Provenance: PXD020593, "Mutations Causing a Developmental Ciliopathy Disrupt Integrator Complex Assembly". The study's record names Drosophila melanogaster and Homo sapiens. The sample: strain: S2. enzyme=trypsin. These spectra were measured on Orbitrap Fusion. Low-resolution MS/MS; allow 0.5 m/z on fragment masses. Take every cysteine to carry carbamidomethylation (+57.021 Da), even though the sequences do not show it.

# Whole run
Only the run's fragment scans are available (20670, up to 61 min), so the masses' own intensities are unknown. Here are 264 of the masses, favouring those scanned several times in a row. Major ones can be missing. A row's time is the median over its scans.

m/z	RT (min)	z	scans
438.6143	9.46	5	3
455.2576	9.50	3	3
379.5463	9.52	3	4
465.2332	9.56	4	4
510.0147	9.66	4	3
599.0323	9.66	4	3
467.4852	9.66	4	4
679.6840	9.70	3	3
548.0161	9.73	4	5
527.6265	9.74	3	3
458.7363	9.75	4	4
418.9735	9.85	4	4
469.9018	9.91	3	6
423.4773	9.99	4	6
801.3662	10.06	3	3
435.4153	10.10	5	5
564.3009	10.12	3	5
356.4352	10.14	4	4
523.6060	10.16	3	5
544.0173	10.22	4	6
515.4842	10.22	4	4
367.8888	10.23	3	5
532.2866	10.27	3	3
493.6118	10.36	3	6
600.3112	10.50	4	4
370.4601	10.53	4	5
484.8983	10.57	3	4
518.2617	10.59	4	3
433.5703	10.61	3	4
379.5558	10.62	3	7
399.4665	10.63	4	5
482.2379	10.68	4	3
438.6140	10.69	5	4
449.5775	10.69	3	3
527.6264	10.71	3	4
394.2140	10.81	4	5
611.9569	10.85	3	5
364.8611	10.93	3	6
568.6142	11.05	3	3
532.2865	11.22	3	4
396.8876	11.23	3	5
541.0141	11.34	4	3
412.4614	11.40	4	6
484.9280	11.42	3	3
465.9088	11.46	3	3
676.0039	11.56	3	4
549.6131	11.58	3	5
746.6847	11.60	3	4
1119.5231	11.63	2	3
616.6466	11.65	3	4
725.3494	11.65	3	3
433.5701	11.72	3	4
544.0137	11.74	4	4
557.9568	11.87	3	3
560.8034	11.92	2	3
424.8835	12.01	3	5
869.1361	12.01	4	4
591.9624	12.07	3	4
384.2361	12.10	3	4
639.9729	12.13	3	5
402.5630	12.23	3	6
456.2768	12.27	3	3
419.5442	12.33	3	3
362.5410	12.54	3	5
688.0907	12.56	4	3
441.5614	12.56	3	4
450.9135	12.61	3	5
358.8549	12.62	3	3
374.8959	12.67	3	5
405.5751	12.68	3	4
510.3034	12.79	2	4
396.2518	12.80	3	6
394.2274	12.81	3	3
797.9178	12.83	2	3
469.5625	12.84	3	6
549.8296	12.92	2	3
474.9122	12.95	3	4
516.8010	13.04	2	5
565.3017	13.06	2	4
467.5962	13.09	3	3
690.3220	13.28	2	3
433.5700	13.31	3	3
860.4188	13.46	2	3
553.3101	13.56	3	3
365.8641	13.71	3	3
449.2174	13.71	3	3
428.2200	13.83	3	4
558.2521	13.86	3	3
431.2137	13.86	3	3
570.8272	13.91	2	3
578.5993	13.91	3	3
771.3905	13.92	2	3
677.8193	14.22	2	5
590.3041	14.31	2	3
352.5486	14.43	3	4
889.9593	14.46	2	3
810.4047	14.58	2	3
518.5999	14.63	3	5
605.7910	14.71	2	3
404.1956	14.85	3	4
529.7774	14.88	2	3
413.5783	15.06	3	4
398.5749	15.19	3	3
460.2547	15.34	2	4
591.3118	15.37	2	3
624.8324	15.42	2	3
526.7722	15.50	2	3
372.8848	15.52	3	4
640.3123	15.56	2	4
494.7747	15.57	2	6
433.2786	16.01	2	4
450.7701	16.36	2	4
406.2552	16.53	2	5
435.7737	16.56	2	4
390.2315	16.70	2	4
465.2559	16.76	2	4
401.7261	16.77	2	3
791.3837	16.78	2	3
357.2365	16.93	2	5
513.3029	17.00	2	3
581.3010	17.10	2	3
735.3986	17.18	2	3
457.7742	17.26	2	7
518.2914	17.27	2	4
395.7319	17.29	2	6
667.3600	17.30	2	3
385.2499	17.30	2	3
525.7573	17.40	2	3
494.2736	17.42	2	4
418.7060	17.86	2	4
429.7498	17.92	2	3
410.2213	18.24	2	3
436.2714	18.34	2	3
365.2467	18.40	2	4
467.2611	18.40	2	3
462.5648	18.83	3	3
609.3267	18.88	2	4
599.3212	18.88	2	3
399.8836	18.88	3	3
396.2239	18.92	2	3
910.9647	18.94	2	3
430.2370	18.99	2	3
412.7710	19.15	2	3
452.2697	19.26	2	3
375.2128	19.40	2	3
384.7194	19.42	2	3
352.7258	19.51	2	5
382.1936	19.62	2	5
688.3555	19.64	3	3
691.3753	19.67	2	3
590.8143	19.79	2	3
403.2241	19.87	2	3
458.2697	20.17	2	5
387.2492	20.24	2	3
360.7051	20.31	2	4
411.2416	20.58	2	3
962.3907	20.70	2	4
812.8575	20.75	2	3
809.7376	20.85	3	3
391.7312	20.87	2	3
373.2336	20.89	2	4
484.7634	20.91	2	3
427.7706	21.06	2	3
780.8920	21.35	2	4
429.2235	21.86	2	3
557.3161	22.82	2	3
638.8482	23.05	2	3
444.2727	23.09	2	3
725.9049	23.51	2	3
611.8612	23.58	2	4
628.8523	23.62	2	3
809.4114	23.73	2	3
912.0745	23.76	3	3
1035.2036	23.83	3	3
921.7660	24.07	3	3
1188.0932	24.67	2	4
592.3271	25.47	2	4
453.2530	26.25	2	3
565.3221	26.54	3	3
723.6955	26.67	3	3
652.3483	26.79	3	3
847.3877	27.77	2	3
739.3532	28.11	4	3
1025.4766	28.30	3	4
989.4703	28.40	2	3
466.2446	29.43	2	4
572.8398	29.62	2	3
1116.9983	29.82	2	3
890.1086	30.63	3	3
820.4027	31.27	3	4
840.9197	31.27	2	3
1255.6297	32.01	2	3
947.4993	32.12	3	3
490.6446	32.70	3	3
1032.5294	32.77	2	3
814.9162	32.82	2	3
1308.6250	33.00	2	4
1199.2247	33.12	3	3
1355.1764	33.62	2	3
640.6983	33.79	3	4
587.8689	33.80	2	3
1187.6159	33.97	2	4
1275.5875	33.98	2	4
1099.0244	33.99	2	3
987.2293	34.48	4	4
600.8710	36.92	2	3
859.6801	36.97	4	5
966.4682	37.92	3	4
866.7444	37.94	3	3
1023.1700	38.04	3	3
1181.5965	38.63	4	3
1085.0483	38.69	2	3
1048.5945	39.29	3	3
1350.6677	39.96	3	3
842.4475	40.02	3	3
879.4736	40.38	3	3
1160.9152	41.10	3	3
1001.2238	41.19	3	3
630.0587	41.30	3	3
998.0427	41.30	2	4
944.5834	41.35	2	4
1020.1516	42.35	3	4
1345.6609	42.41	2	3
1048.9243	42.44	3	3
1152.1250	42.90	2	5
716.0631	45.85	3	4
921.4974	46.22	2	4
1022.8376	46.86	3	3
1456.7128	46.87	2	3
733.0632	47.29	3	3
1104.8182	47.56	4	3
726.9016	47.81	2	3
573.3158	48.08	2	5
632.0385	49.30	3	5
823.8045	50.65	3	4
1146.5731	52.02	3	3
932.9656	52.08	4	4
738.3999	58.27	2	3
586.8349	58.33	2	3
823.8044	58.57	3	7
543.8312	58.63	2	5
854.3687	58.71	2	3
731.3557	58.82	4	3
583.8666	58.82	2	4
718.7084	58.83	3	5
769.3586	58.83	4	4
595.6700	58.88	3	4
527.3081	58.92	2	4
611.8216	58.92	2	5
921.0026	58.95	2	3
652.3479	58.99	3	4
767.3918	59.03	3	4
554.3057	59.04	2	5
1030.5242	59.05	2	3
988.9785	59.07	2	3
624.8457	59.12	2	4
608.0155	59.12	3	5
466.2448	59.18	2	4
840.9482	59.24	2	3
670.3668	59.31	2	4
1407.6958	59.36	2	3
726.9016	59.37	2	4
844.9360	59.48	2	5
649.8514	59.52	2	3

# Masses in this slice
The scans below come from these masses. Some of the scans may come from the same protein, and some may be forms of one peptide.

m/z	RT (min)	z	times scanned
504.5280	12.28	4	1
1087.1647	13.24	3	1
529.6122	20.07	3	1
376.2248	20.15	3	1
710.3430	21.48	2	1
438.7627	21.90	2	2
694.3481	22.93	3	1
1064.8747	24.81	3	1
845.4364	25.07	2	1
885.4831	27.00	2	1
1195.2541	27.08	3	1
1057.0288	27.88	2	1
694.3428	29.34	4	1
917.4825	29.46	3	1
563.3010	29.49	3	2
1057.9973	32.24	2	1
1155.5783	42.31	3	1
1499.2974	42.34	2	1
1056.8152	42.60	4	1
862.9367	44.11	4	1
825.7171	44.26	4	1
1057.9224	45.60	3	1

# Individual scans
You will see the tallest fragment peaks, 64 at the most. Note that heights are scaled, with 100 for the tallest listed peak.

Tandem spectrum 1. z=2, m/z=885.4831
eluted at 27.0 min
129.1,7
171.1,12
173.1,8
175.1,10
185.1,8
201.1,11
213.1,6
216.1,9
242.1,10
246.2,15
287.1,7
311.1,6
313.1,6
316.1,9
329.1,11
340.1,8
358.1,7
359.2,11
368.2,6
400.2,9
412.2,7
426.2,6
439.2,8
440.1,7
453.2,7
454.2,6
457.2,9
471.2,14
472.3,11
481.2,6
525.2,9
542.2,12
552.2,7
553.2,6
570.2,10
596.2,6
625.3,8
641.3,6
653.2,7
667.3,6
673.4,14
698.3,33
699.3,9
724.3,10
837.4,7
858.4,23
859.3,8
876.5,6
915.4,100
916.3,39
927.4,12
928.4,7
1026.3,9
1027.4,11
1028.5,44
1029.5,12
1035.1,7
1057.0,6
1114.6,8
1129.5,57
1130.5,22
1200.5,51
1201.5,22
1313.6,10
Call: VAASQLATLGCPELIAR 0.99
Protein: UDP-N-acetylglucosamine--peptide N-acetylglucosaminyltransferase 110 kDa subunit (sxc, Q7KJA9)
Ion assignments: 175.1 (y1); 246.2 (y2); 359.2 (y3); 472.3 (y4); 698.3 (y6); 858.4 (y7); 915.4 (y8); 1028.5 (y9); 1129.5 (y10); 1200.5 (y11); 1313.6 (y12); 171.1 (b2); 242.1 (b3); 329.1 (b4); 457.2 (b5); 570.2 (b6); 641.3 (b7); 311.1 (b4-H2O); 439.2 (b5-H2O); 552.2 (b6-H2O); 724.3 (b8-H2O); 837.4 (b9-H2O); 542.2 (a6); 876.5 (precursor-H2O 2+); 699.3 (y6 13C); 859.3 (y7 13C); 916.3 (y8 13C); 1029.5 (y9 13C); 1130.5 (y10 13C); 1201.5 (y11 13C)

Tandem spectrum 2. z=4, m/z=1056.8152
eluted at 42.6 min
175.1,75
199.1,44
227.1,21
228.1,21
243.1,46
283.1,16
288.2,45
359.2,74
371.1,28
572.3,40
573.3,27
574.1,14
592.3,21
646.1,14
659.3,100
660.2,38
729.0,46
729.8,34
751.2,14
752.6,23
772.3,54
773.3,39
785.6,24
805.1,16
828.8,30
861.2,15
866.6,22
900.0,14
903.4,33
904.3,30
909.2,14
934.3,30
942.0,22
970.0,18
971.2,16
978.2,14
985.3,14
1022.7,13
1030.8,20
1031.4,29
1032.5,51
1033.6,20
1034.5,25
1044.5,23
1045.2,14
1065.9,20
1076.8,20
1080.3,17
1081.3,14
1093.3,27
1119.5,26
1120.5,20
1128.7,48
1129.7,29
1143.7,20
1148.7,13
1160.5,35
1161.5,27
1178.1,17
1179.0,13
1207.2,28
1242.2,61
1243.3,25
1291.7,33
Call: LLPTIAAALQRPADDHLAAEDLDAVQLELEQMLSNVALR 0.90
Protein: LD25551p (CG7098-RA, B3DN52)
Ion assignments: 175.1 (y1); 288.2 (y2); 359.2 (y3); 572.3 (y5); 659.3 (y6); 772.3 (y7); 903.4 (y8); 1031.4 (y9); 1160.5 (y10); 1143.7 (y20 2+); 227.1 (b2); 751.2 (b8); 934.3 (b18 2+); 970.0 (b19 2+); 1034.5 (b20 2+); 1291.7 (b25 2+); 861.2 (b25 3+); 199.1 (a2); 1148.7 (b11 or b22 2+); 660.2 (y6 13C); 1161.5 (y10 13C)

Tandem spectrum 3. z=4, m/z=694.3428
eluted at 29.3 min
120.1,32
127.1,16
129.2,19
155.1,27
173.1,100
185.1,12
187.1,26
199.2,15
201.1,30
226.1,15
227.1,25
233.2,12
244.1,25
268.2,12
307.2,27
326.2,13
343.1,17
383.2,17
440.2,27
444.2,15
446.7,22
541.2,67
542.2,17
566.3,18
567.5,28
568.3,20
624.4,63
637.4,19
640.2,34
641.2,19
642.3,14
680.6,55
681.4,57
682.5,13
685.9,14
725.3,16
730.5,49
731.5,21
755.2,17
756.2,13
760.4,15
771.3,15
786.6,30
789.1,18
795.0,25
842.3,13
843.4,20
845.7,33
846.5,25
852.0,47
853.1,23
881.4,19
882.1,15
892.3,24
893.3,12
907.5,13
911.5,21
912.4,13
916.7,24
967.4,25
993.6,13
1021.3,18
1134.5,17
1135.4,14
Call: SLGPLGDMATENEVILLEHDVPHCK 0.99
Protein: Exosome complex exonuclease RRP44 (Dis3, Q9BI20)
Ion assignments: 307.2 (y2); 444.2 (y3); 541.2 (y4); 892.3 (y7); 446.7 (y7 2+); 1021.3 (y8); 1134.5 (y9); 624.4 (y10 2+); 730.5 (y12 2+); 795.0 (y13 2+); 852.0 (y14 2+); 916.7 (y15 2+); 967.4 (y16 2+); 201.1 (b2); 771.3 (b8); 842.3 (b9); 907.5 (y15-H2O 2+); 993.6 (y17-H2O 2+); 173.1 (a2); 440.2 (a5); 640.2 (y5 or b7); 755.2 (y6 or b15-H2O 2+); 542.2 (y4 13C); 893.3 (y7 13C); 1135.4 (y9 13C)

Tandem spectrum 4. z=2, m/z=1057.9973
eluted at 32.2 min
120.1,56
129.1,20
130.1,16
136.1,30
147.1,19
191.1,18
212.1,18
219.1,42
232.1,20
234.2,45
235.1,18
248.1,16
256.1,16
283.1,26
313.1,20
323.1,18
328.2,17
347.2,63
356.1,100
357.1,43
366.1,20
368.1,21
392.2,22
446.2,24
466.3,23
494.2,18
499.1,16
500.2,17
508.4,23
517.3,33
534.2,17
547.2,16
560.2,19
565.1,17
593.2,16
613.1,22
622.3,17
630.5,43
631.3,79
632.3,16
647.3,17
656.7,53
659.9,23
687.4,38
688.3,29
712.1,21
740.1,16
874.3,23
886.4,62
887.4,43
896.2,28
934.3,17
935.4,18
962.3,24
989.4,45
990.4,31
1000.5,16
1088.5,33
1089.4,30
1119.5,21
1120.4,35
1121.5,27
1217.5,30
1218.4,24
Call: FAFSCVWEVDNEANVLSK 0.99
Protein: Exosome complex exonuclease RRP44 (Dis3, Q9BI20)
Ion assignments: 147.1 (y1); 234.2 (y2); 347.2 (y3); 446.2 (y4); 560.2 (y5); 631.3 (y6); 874.3 (y8); 989.4 (y9); 1088.5 (y10); 1217.5 (y11); 219.1 (b2); 366.1 (b3); 613.1 (b5); 712.1 (b6); 129.1 (y1-H2O); 191.1 (a2); 632.3 (y6 13C); 990.4 (y9 13C); 1218.4 (y11 13C)

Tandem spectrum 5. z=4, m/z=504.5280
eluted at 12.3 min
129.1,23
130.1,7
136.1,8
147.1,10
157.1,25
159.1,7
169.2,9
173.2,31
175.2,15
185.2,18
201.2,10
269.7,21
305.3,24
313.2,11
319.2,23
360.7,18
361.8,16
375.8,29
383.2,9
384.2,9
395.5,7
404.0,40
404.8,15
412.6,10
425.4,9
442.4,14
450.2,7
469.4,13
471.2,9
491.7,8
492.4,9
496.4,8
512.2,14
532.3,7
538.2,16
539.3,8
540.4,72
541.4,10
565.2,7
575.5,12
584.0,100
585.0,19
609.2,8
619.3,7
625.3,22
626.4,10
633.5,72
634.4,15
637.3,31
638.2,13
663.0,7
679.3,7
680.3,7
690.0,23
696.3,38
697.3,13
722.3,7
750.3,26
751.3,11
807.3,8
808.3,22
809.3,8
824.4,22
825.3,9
Call: HRDEVLVSPVQQRPQAR 0.99
Protein: Boundary element associated factor (BEAF-32, Q94513)
Ion assignments: 175.2 (y1); 471.2 (y4); 442.4 (y7 2+); 491.7 (y8 2+); 540.4 (y9 2+); 584.0 (y10 2+); 633.5 (y11 2+); 690.0 (y12 2+); 538.2 (b4); 269.7 (b4 2+); 637.3 (b5); 319.2 (b5 2+); 750.3 (b6); 375.8 (b6 2+); 425.4 (b7 2+); 157.1 (y1-H2O); 619.3 (b5-H2O); 722.3 (a6); 638.2 (b5 13C); 751.3 (b6 13C)

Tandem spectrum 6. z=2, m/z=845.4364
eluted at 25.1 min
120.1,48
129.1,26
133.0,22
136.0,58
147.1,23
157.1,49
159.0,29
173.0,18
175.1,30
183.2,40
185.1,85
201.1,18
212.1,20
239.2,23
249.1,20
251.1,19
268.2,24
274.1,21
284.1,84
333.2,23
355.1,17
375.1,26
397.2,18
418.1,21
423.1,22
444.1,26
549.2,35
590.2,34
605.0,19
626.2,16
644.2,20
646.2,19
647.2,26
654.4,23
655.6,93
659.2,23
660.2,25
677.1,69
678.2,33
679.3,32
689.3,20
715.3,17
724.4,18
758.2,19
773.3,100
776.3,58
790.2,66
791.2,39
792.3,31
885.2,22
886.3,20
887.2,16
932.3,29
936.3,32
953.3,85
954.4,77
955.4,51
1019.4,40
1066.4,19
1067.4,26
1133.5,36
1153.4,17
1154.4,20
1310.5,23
Call: ALVLCNSGVSVEQWK 0.99
Protein: General transcription and DNA repair factor IIH helicase/translocase subunit XPB (hay, Q02870)
Ion assignments: 147.1 (y1); 333.2 (y2); 590.2 (y4); 689.3 (y5); 776.3 (y6); 932.3 (y8); 1019.4 (y9); 1133.5 (y10); 647.2 (y11 2+); 185.1 (b2); 284.1 (b3); 397.2 (b4); 758.2 (b7); 129.1 (y1-H2O); 444.1 (y3-NH3); 157.1 (a2); 159.0 (imm W)

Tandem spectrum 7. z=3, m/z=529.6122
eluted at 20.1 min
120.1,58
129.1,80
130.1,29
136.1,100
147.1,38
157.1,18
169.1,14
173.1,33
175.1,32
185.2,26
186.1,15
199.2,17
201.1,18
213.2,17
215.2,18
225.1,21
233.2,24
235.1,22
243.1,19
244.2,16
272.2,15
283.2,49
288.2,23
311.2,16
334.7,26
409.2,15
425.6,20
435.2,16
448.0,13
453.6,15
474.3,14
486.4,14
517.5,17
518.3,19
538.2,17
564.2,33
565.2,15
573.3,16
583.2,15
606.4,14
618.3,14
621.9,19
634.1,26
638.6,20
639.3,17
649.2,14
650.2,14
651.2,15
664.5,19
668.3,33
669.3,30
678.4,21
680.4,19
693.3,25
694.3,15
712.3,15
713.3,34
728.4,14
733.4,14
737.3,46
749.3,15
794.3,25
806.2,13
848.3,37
Call: YFIESPHPEVLQK 0.95
Protein: General transcription and DNA repair factor IIH helicase/translocase subunit XPB (hay, Q02870)
Ion assignments: 147.1 (y1); 713.3 (y6); 474.3 (y8 2+); 311.2 (b2); 737.3 (b6); 486.4 (b8 2+); 129.1 (y1-H2O); 283.2 (a2); 120.1 (imm F); 136.1 (imm Y)

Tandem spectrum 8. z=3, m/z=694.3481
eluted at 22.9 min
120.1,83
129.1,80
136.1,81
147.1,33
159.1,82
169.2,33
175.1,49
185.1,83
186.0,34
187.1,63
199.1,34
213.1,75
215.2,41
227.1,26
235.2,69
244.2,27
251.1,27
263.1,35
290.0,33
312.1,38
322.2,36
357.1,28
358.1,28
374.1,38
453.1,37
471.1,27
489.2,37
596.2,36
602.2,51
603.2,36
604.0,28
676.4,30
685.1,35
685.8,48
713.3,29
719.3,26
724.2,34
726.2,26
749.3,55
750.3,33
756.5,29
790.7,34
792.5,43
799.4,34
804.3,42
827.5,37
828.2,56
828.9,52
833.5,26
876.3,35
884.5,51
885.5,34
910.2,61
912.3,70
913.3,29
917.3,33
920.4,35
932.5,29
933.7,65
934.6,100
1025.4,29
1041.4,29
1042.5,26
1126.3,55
Call: unassigned

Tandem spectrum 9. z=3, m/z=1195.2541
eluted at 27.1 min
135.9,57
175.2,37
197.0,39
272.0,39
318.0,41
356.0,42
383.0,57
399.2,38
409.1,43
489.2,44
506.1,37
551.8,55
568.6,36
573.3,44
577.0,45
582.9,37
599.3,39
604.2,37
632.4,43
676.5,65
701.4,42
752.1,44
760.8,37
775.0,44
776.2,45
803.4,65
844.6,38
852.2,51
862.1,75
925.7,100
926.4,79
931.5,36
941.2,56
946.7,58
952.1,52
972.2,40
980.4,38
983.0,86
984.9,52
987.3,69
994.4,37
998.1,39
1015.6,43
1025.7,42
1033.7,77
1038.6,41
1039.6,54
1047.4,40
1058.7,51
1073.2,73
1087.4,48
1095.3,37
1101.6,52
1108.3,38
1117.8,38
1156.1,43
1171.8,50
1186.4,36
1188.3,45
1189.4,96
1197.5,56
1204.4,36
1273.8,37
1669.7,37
Call: TLHCRPIASLDHFTAENLSSADLVEEVASGTNK picked at isotope +1 0.50; or TLHCRPIASLDHFTAEN[+0.9840]LSSADLVEEVASGTNK 0.35
A deamidated peptide is hard to tell from a heavier isotope of the unmodified one.
Protein: T-complex protein 1 subunit delta (CCT4, Q9VK69)
Ion assignments (best match): 506.1 (y5); 676.5 (y7); 1033.7 (y10); 701.4 (b12 2+); 925.7 (b16 2+); 775.0 (b13 2+ or b21 3+); 1189.4 (precursor-H2O 3+)

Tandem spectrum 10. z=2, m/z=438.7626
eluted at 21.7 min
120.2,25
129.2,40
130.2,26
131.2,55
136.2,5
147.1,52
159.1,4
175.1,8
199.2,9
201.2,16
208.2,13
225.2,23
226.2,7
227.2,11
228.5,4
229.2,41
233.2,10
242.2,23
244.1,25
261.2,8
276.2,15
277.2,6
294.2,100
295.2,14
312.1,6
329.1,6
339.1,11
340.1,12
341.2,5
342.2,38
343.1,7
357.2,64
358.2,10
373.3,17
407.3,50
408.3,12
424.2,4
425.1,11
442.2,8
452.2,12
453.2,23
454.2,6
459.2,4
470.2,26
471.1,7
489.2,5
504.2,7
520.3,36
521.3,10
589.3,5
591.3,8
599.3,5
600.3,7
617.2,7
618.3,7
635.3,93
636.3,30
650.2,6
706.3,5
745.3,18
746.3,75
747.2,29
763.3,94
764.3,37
Call: IQDILFK 0.98
Protein: Boundary element associated factor (BEAF-32, Q94513)
Ion assignments: 147.1 (y1); 294.2 (y2); 407.3 (y3); 520.3 (y4); 635.3 (y5); 763.3 (y6); 242.2 (b2); 357.2 (b3); 470.2 (b4); 129.2 (y1-H2O); 276.2 (y2-H2O); 745.3 (y6-H2O); 225.2 (b2-NH3); 339.1 (b3-H2O); 340.1 (b3-NH3); 452.2 (b4-H2O); 453.2 (b4-NH3); 329.1 (a3); 442.2 (a4); 120.2 (imm F); 358.2 (b3 13C); 408.3 (y3 13C); 454.2 (b4-NH3 13C); 471.1 (b4 13C); 521.3 (y4 13C); 636.3 (y5 13C); 764.3 (y6 13C)

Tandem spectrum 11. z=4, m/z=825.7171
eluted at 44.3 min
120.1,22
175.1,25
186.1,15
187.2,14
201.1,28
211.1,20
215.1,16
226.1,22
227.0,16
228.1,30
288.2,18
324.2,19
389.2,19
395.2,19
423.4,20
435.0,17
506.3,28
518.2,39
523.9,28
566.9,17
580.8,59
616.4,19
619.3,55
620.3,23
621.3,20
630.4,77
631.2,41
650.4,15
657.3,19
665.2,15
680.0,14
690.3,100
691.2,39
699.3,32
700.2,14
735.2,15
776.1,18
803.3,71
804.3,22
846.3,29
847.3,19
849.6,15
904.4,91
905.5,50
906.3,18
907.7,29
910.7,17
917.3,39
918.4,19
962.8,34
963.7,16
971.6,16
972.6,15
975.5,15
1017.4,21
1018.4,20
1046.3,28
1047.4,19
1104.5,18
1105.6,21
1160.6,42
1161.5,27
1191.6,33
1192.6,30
Call: KGAITDIFAENVVQPLLVSISSITLATETIR 0.99
Protein: T-complex protein 1 subunit delta (CCT4, Q9VK69)
Ion assignments: 175.1 (y1); 288.2 (y2); 389.2 (y3); 518.2 (y4); 619.3 (y5); 690.3 (y6); 803.3 (y7); 904.4 (y8); 1017.4 (y9); 1104.5 (y10); 1191.6 (y11); 907.7 (y17 2+); 971.6 (y18 2+); 186.1 (b2); 699.3 (b7); 846.3 (b8); 917.3 (b9); 523.9 (b10 2+); 1160.6 (b11); 580.8 (b11 2+); 630.4 (b12 2+); 680.0 (b13 2+); 120.1 (imm F); 620.3 (y5 13C); 691.2 (y6 13C); 700.2 (b7 13C); 804.3 (y7 13C); 847.3 (b8 13C); 918.4 (b9 13C); 1161.5 (b11 13C); 1192.6 (y11 13C)

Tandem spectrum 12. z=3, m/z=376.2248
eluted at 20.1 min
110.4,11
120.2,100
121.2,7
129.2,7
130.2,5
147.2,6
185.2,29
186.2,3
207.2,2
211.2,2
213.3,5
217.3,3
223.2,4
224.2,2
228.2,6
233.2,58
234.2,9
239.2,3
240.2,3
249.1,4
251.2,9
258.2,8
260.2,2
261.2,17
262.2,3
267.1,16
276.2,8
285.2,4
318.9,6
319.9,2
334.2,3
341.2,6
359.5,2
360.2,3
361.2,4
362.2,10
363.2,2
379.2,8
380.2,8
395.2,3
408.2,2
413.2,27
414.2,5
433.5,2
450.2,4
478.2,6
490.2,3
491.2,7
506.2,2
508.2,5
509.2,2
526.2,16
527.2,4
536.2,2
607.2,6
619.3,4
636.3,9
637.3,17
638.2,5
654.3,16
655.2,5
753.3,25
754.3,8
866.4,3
Call: unassigned

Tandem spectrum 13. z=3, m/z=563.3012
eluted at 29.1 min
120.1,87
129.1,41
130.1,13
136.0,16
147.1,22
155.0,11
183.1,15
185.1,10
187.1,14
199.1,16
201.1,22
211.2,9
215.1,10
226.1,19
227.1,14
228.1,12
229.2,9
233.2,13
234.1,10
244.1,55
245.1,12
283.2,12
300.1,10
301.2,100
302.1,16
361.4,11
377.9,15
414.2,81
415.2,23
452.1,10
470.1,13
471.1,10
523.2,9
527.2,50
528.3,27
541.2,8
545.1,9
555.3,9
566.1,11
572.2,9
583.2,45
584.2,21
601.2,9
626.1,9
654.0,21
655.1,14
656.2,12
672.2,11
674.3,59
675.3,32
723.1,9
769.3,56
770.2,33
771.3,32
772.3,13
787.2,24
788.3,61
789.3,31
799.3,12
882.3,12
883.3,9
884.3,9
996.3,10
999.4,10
Call: EDDKIADLNFLIGPK 0.99
Protein: General transcription and DNA repair factor IIH helicase/translocase subunit XPB (hay, Q02870)
Ion assignments: 147.1 (y1); 244.1 (y2); 301.2 (y3); 414.2 (y4); 527.2 (y5); 674.3 (y6); 788.3 (y7); 601.2 (b5); 672.2 (b6); 787.2 (b7); 129.1 (y1-H2O); 226.1 (y2-H2O); 470.1 (b4-H2O); 583.2 (b5-H2O); 769.3 (b7-H2O); 882.3 (b8-H2O); 572.2 (b10-H2O 2+); 120.1 (imm F); 415.2 (y4 13C); 675.3 (y6 13C); 770.2 (b7-H2O 13C); 789.3 (y7 13C)

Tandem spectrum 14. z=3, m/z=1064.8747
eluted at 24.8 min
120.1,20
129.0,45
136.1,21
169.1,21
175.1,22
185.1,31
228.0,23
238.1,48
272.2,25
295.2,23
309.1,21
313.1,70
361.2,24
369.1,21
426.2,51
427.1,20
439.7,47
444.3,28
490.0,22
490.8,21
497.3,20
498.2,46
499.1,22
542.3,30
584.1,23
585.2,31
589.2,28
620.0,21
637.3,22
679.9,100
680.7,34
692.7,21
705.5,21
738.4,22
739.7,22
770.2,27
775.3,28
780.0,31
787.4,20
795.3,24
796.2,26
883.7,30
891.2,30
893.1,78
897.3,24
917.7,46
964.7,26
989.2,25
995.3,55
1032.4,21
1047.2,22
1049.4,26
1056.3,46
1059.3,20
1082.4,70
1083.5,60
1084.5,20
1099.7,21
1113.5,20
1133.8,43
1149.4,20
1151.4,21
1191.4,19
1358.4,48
Call: RLVEPAETVSPASAPSQLPAGDQDADLDTLK picked at isotope +1 0.90
Protein: Double parked, isoform A (dup, Q7JVY2)
Ion assignments: 361.2 (y3); 589.2 (y5); 295.2 (y5 2+); 775.3 (y7); 1358.4 (y13); 679.9 (y13 2+); 369.1 (b3); 185.1 (b3 2+); 795.3 (b7); 995.3 (b9); 1082.4 (b10); 917.7 (b18 2+); 129.0 (a1 or y1-H2O); 498.2 (b4 or b9 2+); 1083.5 (b10 13C)

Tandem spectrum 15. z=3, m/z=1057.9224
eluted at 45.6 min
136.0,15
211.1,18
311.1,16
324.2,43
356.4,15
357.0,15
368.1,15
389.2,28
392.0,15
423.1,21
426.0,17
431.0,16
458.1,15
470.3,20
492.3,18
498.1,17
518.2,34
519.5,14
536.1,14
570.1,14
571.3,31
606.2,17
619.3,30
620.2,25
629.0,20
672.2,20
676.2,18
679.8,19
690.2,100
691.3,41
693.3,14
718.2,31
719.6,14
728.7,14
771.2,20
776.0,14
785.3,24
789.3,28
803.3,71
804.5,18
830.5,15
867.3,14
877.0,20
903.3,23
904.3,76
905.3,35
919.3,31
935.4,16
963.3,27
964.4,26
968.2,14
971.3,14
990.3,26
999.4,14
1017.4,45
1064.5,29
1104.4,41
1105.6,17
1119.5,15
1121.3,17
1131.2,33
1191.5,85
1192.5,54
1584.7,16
Against scan 11, this peptide measures about 128.09 Da lighter. Shared peaks include that scan's y4, y6, y7, y8, y9, y10, y11 and y18 2+. Shifted by that mass: that scan's b7 to 571.3 (b6 here), b8 to 718.2 (b7 here), b9 to 789.3 (b8 here).
Call: GAITDIFAENVVQPLLVSISSITLATETIR 0.99
Protein: T-complex protein 1 subunit delta (CCT4, Q9VK69)
Ion assignments: 389.2 (y3); 518.2 (y4); 690.2 (y6); 803.3 (y7); 904.3 (y8); 1017.4 (y9); 1104.4 (y10); 1191.5 (y11); 971.3 (y18 2+); 458.1 (b5); 571.3 (b6); 718.2 (b7); 789.3 (b8); 679.8 (b13 2+); 672.2 (y6-H2O); 999.4 (y9-H2O); 771.2 (b8-H2O); 776.0 (b15-H2O 2+); 785.3 (y7-H2O or b15 2+); 691.3 (y6 13C); 804.5 (y7 13C); 905.3 (y8 13C); 1192.5 (y11 13C)

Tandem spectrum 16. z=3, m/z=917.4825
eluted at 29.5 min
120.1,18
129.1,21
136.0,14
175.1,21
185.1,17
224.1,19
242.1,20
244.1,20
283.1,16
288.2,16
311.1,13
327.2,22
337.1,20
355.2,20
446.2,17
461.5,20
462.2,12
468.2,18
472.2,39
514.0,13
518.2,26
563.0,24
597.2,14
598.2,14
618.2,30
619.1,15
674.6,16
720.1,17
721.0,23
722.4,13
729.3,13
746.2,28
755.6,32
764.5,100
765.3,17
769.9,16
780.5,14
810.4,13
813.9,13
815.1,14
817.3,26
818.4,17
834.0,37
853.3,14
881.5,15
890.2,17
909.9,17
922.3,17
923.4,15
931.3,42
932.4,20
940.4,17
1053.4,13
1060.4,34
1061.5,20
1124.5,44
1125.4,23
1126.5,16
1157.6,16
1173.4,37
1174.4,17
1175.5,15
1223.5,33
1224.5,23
Call: DKPNPSTLSIAVPGSILENAQSNELR 0.99
Protein: 28S rRNA (uridine-N(3))-methyltransferase (ptch, A1Z830)
Ion assignments: 175.1 (y1); 288.2 (y2); 618.2 (y5); 746.2 (y6); 817.3 (y7); 931.3 (y8); 1060.4 (y9); 1173.4 (y10); 764.5 (y14 2+); 813.9 (y15 2+); 244.1 (b2); 853.3 (b8); 940.4 (b9); 1053.4 (b10); 1124.5 (b11); 563.0 (b11 2+); 1223.5 (b12); 922.3 (b9-H2O); 780.5 (b16-H2O 2+); 619.1 (y5 13C); 818.4 (y7 13C); 932.4 (y8 13C); 1061.5 (y9 13C); 1125.4 (b11 13C); 1174.4 (y10 13C); 1224.5 (b12 13C)

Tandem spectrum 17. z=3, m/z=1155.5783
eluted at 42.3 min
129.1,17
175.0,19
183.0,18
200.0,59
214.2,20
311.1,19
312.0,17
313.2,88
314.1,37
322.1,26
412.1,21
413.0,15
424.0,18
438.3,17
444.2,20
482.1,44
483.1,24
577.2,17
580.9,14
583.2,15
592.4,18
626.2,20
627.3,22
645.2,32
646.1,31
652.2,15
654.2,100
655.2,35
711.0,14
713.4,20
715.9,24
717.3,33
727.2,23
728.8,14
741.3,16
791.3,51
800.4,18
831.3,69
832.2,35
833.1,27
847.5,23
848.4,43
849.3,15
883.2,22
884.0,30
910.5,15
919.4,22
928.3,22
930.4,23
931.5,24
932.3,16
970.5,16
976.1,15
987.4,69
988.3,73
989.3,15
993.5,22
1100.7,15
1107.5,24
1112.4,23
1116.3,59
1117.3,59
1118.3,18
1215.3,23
Call: AQIVGGGAPEIEM[+15.9949]ALQLAALAQTVEGVDAYCFR 0.99
Protein: T-complex protein 1 subunit delta (CCT4, Q9VK69)
Ion assignments: 175.0 (y1); 322.1 (y2); 482.1 (y3); 645.2 (y4); 831.3 (y6); 930.4 (y7); 987.4 (y8); 1116.3 (y9); 1215.3 (y10); 200.0 (b2); 313.2 (b3); 412.1 (b4); 583.2 (b7); 654.2 (b8); 993.5 (b11); 791.3 (b16 2+); 919.4 (b19 2+); 183.0 (b2-NH3); 655.2 (b8 13C); 832.2 (y6 13C)

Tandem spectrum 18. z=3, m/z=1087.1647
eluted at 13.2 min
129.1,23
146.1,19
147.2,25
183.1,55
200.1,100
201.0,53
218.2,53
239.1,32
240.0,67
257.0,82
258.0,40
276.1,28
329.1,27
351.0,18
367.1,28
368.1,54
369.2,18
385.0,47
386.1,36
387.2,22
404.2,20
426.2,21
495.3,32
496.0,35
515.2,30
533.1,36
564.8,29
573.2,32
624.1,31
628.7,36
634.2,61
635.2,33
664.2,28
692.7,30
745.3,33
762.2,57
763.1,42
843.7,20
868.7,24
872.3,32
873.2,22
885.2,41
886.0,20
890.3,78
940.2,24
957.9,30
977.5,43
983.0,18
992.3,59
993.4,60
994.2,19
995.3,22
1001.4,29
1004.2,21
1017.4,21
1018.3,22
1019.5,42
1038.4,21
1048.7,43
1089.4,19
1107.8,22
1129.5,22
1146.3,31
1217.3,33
Call: [+42.0106]-SAQPSPHMNPQQQQQQQQQQQQTEQEK 0.99
Protein: CCR4-NOT transcription complex subunit 9 (Rcd-1, Q7JVP2)
Ion assignments: 147.2 (y1); 276.1 (y2); 404.2 (y3); 533.1 (y4); 634.2 (y5); 762.2 (y6); 890.3 (y7); 1018.3 (y8); 1146.3 (y9); 957.9 (y15 2+); 329.1 (b3); 426.2 (b4); 992.3 (b9); 1089.4 (b10); 993.4 (b17 2+); 1001.4 (y8-NH3); 1129.5 (y9-NH3); 635.2 (y5 13C)

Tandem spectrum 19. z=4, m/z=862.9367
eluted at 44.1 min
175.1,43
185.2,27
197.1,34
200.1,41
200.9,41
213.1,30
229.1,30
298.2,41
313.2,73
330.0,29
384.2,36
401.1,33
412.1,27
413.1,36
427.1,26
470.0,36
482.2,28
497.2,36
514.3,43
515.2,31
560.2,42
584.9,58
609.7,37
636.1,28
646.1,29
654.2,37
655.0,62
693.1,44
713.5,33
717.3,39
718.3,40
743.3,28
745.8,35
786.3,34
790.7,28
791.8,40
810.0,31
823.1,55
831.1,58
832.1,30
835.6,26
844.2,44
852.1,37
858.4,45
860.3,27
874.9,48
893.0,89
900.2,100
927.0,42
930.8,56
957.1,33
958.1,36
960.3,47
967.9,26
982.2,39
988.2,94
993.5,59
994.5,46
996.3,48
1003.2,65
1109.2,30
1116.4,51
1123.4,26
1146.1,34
Relative to scan 17, this peptide measures about 16.00 Da lighter. Shared peaks include that scan's b2, b3, b4, b11, y1, y3 and y9.
Call: AQIVGGGAPEIEMALQLAALAQTVEGVDAYCFR 0.90
Protein: T-complex protein 1 subunit delta (CCT4, Q9VK69)
Ion assignments: 175.1 (y1); 482.2 (y3); 1116.4 (y9); 200.1 (b2); 313.2 (b3); 412.1 (b4); 993.5 (b11); 967.9 (b20 2+); 1003.2 (b21 2+); 858.4 (precursor-H2O 4+); 994.5 (b11 13C)

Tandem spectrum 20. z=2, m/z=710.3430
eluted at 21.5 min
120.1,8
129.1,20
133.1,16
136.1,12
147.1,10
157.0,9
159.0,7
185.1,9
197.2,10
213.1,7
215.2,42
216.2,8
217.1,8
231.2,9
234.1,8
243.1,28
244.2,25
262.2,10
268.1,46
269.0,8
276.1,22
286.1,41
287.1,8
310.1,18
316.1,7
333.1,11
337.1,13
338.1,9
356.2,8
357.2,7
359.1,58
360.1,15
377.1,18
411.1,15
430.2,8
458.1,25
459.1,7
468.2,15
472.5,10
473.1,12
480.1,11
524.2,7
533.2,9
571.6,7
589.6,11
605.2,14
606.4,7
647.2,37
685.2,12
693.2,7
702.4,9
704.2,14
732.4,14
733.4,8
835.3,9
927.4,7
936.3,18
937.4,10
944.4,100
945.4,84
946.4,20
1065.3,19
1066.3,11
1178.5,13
Call: DCTVPDASSNLLK 0.90
Protein: Double parked, isoform A (dup, Q7JVY2)
Ion assignments: 147.1 (y1); 732.4 (y7); 944.4 (y9); 276.1 (b2); 377.1 (b3); 129.1 (y1-H2O); 243.1 (y2-NH3); 356.2 (y3-NH3); 927.4 (y9-NH3); 359.1 (b3-H2O); 458.1 (b4-H2O); 360.1 (b3-H2O 13C); 459.1 (b4-H2O 13C); 733.4 (y7 13C)

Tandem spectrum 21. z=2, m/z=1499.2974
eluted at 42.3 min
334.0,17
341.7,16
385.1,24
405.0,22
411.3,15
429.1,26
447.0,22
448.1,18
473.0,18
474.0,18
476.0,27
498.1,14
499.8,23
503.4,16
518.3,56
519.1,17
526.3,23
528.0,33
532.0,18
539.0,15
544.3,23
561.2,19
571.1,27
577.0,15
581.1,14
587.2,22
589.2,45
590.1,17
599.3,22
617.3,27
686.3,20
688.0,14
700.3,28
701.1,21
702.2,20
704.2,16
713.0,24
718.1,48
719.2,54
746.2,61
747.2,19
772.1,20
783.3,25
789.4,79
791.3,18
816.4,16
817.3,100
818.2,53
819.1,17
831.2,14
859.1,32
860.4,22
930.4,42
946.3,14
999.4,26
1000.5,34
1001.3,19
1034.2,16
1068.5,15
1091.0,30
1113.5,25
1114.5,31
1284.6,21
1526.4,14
Call: AFADALEVIPSTLAENAGLN[+0.9840]PIATVTELR 0.60; or AFADALEVIPSTLAENAGLNPIATVTELR picked at isotope +1 0.10; or AFADALEVIPSTLAEN[+0.9840]AGLNPIATVTELR 0.05
Protein: T-complex protein 1 subunit delta (CCT4, Q9VK69), if the peptide is right
Ion assignments (best match): 518.3 (y4); 617.3 (y5); 789.4 (y7); 1284.6 (y12); 1091.0 (y21 2+); 405.0 (b4); 476.0 (b5); 589.2 (b6); 817.3 (b8); 930.4 (b9); 599.3 (y5-H2O); 571.1 (b6-H2O); 561.2 (a6); 700.3 (b7-H2O or y6-H2O); 718.1 (b7 or y6); 999.4 (y9 or a10); 1114.5 (y10 or b11); 519.1 (y4 13C); 590.1 (b6 13C); 818.2 (b8 13C)

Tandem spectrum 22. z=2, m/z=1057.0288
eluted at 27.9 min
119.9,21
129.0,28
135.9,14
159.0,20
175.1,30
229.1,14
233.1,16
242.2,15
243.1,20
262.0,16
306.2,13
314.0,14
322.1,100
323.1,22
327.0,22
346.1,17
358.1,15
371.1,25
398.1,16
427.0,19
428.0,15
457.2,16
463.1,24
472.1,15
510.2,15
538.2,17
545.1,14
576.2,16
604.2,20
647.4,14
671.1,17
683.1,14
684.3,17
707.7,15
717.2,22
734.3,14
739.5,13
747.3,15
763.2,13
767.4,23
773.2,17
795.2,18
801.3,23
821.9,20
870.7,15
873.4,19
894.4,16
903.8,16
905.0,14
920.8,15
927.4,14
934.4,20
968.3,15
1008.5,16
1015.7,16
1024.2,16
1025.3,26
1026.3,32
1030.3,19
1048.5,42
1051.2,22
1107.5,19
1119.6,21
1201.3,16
Call: WFGGRPVYSELSPVTDFR 0.90
Protein: Splicing factor U2af 38 kDa subunit (U2af38, Q94535)
Ion assignments: 175.1 (y1); 322.1 (y2); 538.2 (y4); 734.3 (y6); 934.4 (y8); 604.2 (b5); 684.3 (b6-NH3); 306.2 (a2); 119.9 (imm F); 135.9 (imm Y)

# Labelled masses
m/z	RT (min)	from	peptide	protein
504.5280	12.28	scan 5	HRDEVLVSPVQQRPQAR	BEAF-32
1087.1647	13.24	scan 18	[+42.0106]-SAQPSPHMNPQQQQQQQQQQQQTEQEK	Rcd-1
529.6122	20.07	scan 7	YFIESPHPEVLQK	hay
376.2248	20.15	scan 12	unknown	-
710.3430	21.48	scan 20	DCTVPDASSNLLK	dup
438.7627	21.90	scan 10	IQDILFK	BEAF-32
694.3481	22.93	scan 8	unknown	-
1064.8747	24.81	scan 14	RLVEPAETVSPASAPSQLPAGDQDADLDTLK picked at isotope +1	dup
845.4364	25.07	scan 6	ALVLCNSGVSVEQWK	hay
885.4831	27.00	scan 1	VAASQLATLGCPELIAR	sxc
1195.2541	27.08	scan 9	TLHCRPIASLDHFTAENLSSADLVEEVASGTNK picked at isotope +1 (uncertain)	CCT4
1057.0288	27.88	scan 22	WFGGRPVYSELSPVTDFR	U2af38
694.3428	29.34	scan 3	SLGPLGDMATENEVILLEHDVPHCK	Dis3
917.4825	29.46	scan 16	DKPNPSTLSIAVPGSILENAQSNELR	ptch
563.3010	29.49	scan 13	EDDKIADLNFLIGPK	hay
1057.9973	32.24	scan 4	FAFSCVWEVDNEANVLSK	Dis3
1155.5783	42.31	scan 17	AQIVGGGAPEIEM[+15.9949]ALQLAALAQTVEGVDAYCFR	CCT4
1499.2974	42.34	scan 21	AFADALEVIPSTLAENAGLN[+0.9840]PIATVTELR (uncertain)	CCT4, if the peptide is right
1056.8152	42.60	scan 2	LLPTIAAALQRPADDHLAAEDLDAVQLELEQMLSNVALR	LD25551p (B3DN52)
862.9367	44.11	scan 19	AQIVGGGAPEIEMALQLAALAQTVEGVDAYCFR	CCT4
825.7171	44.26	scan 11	KGAITDIFAENVVQPLLVSISSITLATETIR	CCT4
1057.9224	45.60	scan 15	GAITDIFAENVVQPLLVSISSITLATETIR	CCT4

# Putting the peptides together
- Scans 3 and 4: 2 peptides of Exosome complex exonuclease RRP44 (Dis3, Q9BI20). These scans cover residues 426-450 and 566-583 of its 983 residues.
- Scans 5 and 10: 2 peptides of Boundary element associated factor (BEAF-32, Q94513). These scans cover residues 57-73 and 265-271 of its 282 residues.
- Scans 6, 7 and 13: 3 peptides of General transcription and DNA repair factor IIH helicase/translocase subunit XPB (hay, Q02870). These scans cover residues 185-197, 377-391 and 489-503 of its 798 residues.
- Scans 9, 11, 15, 17 and 19: 4 peptides of T-complex protein 1 subunit delta (CCT4, Q9VK69). These scans cover residues 333-365, 413-445 and 490-520 of its 533 residues. Scan 21 may belong here too.
- Scans 14 and 20: 2 peptides of Double parked, isoform A (dup, Q7JVY2). These scans cover residues 28-58 and 602-614 of its 743 residues.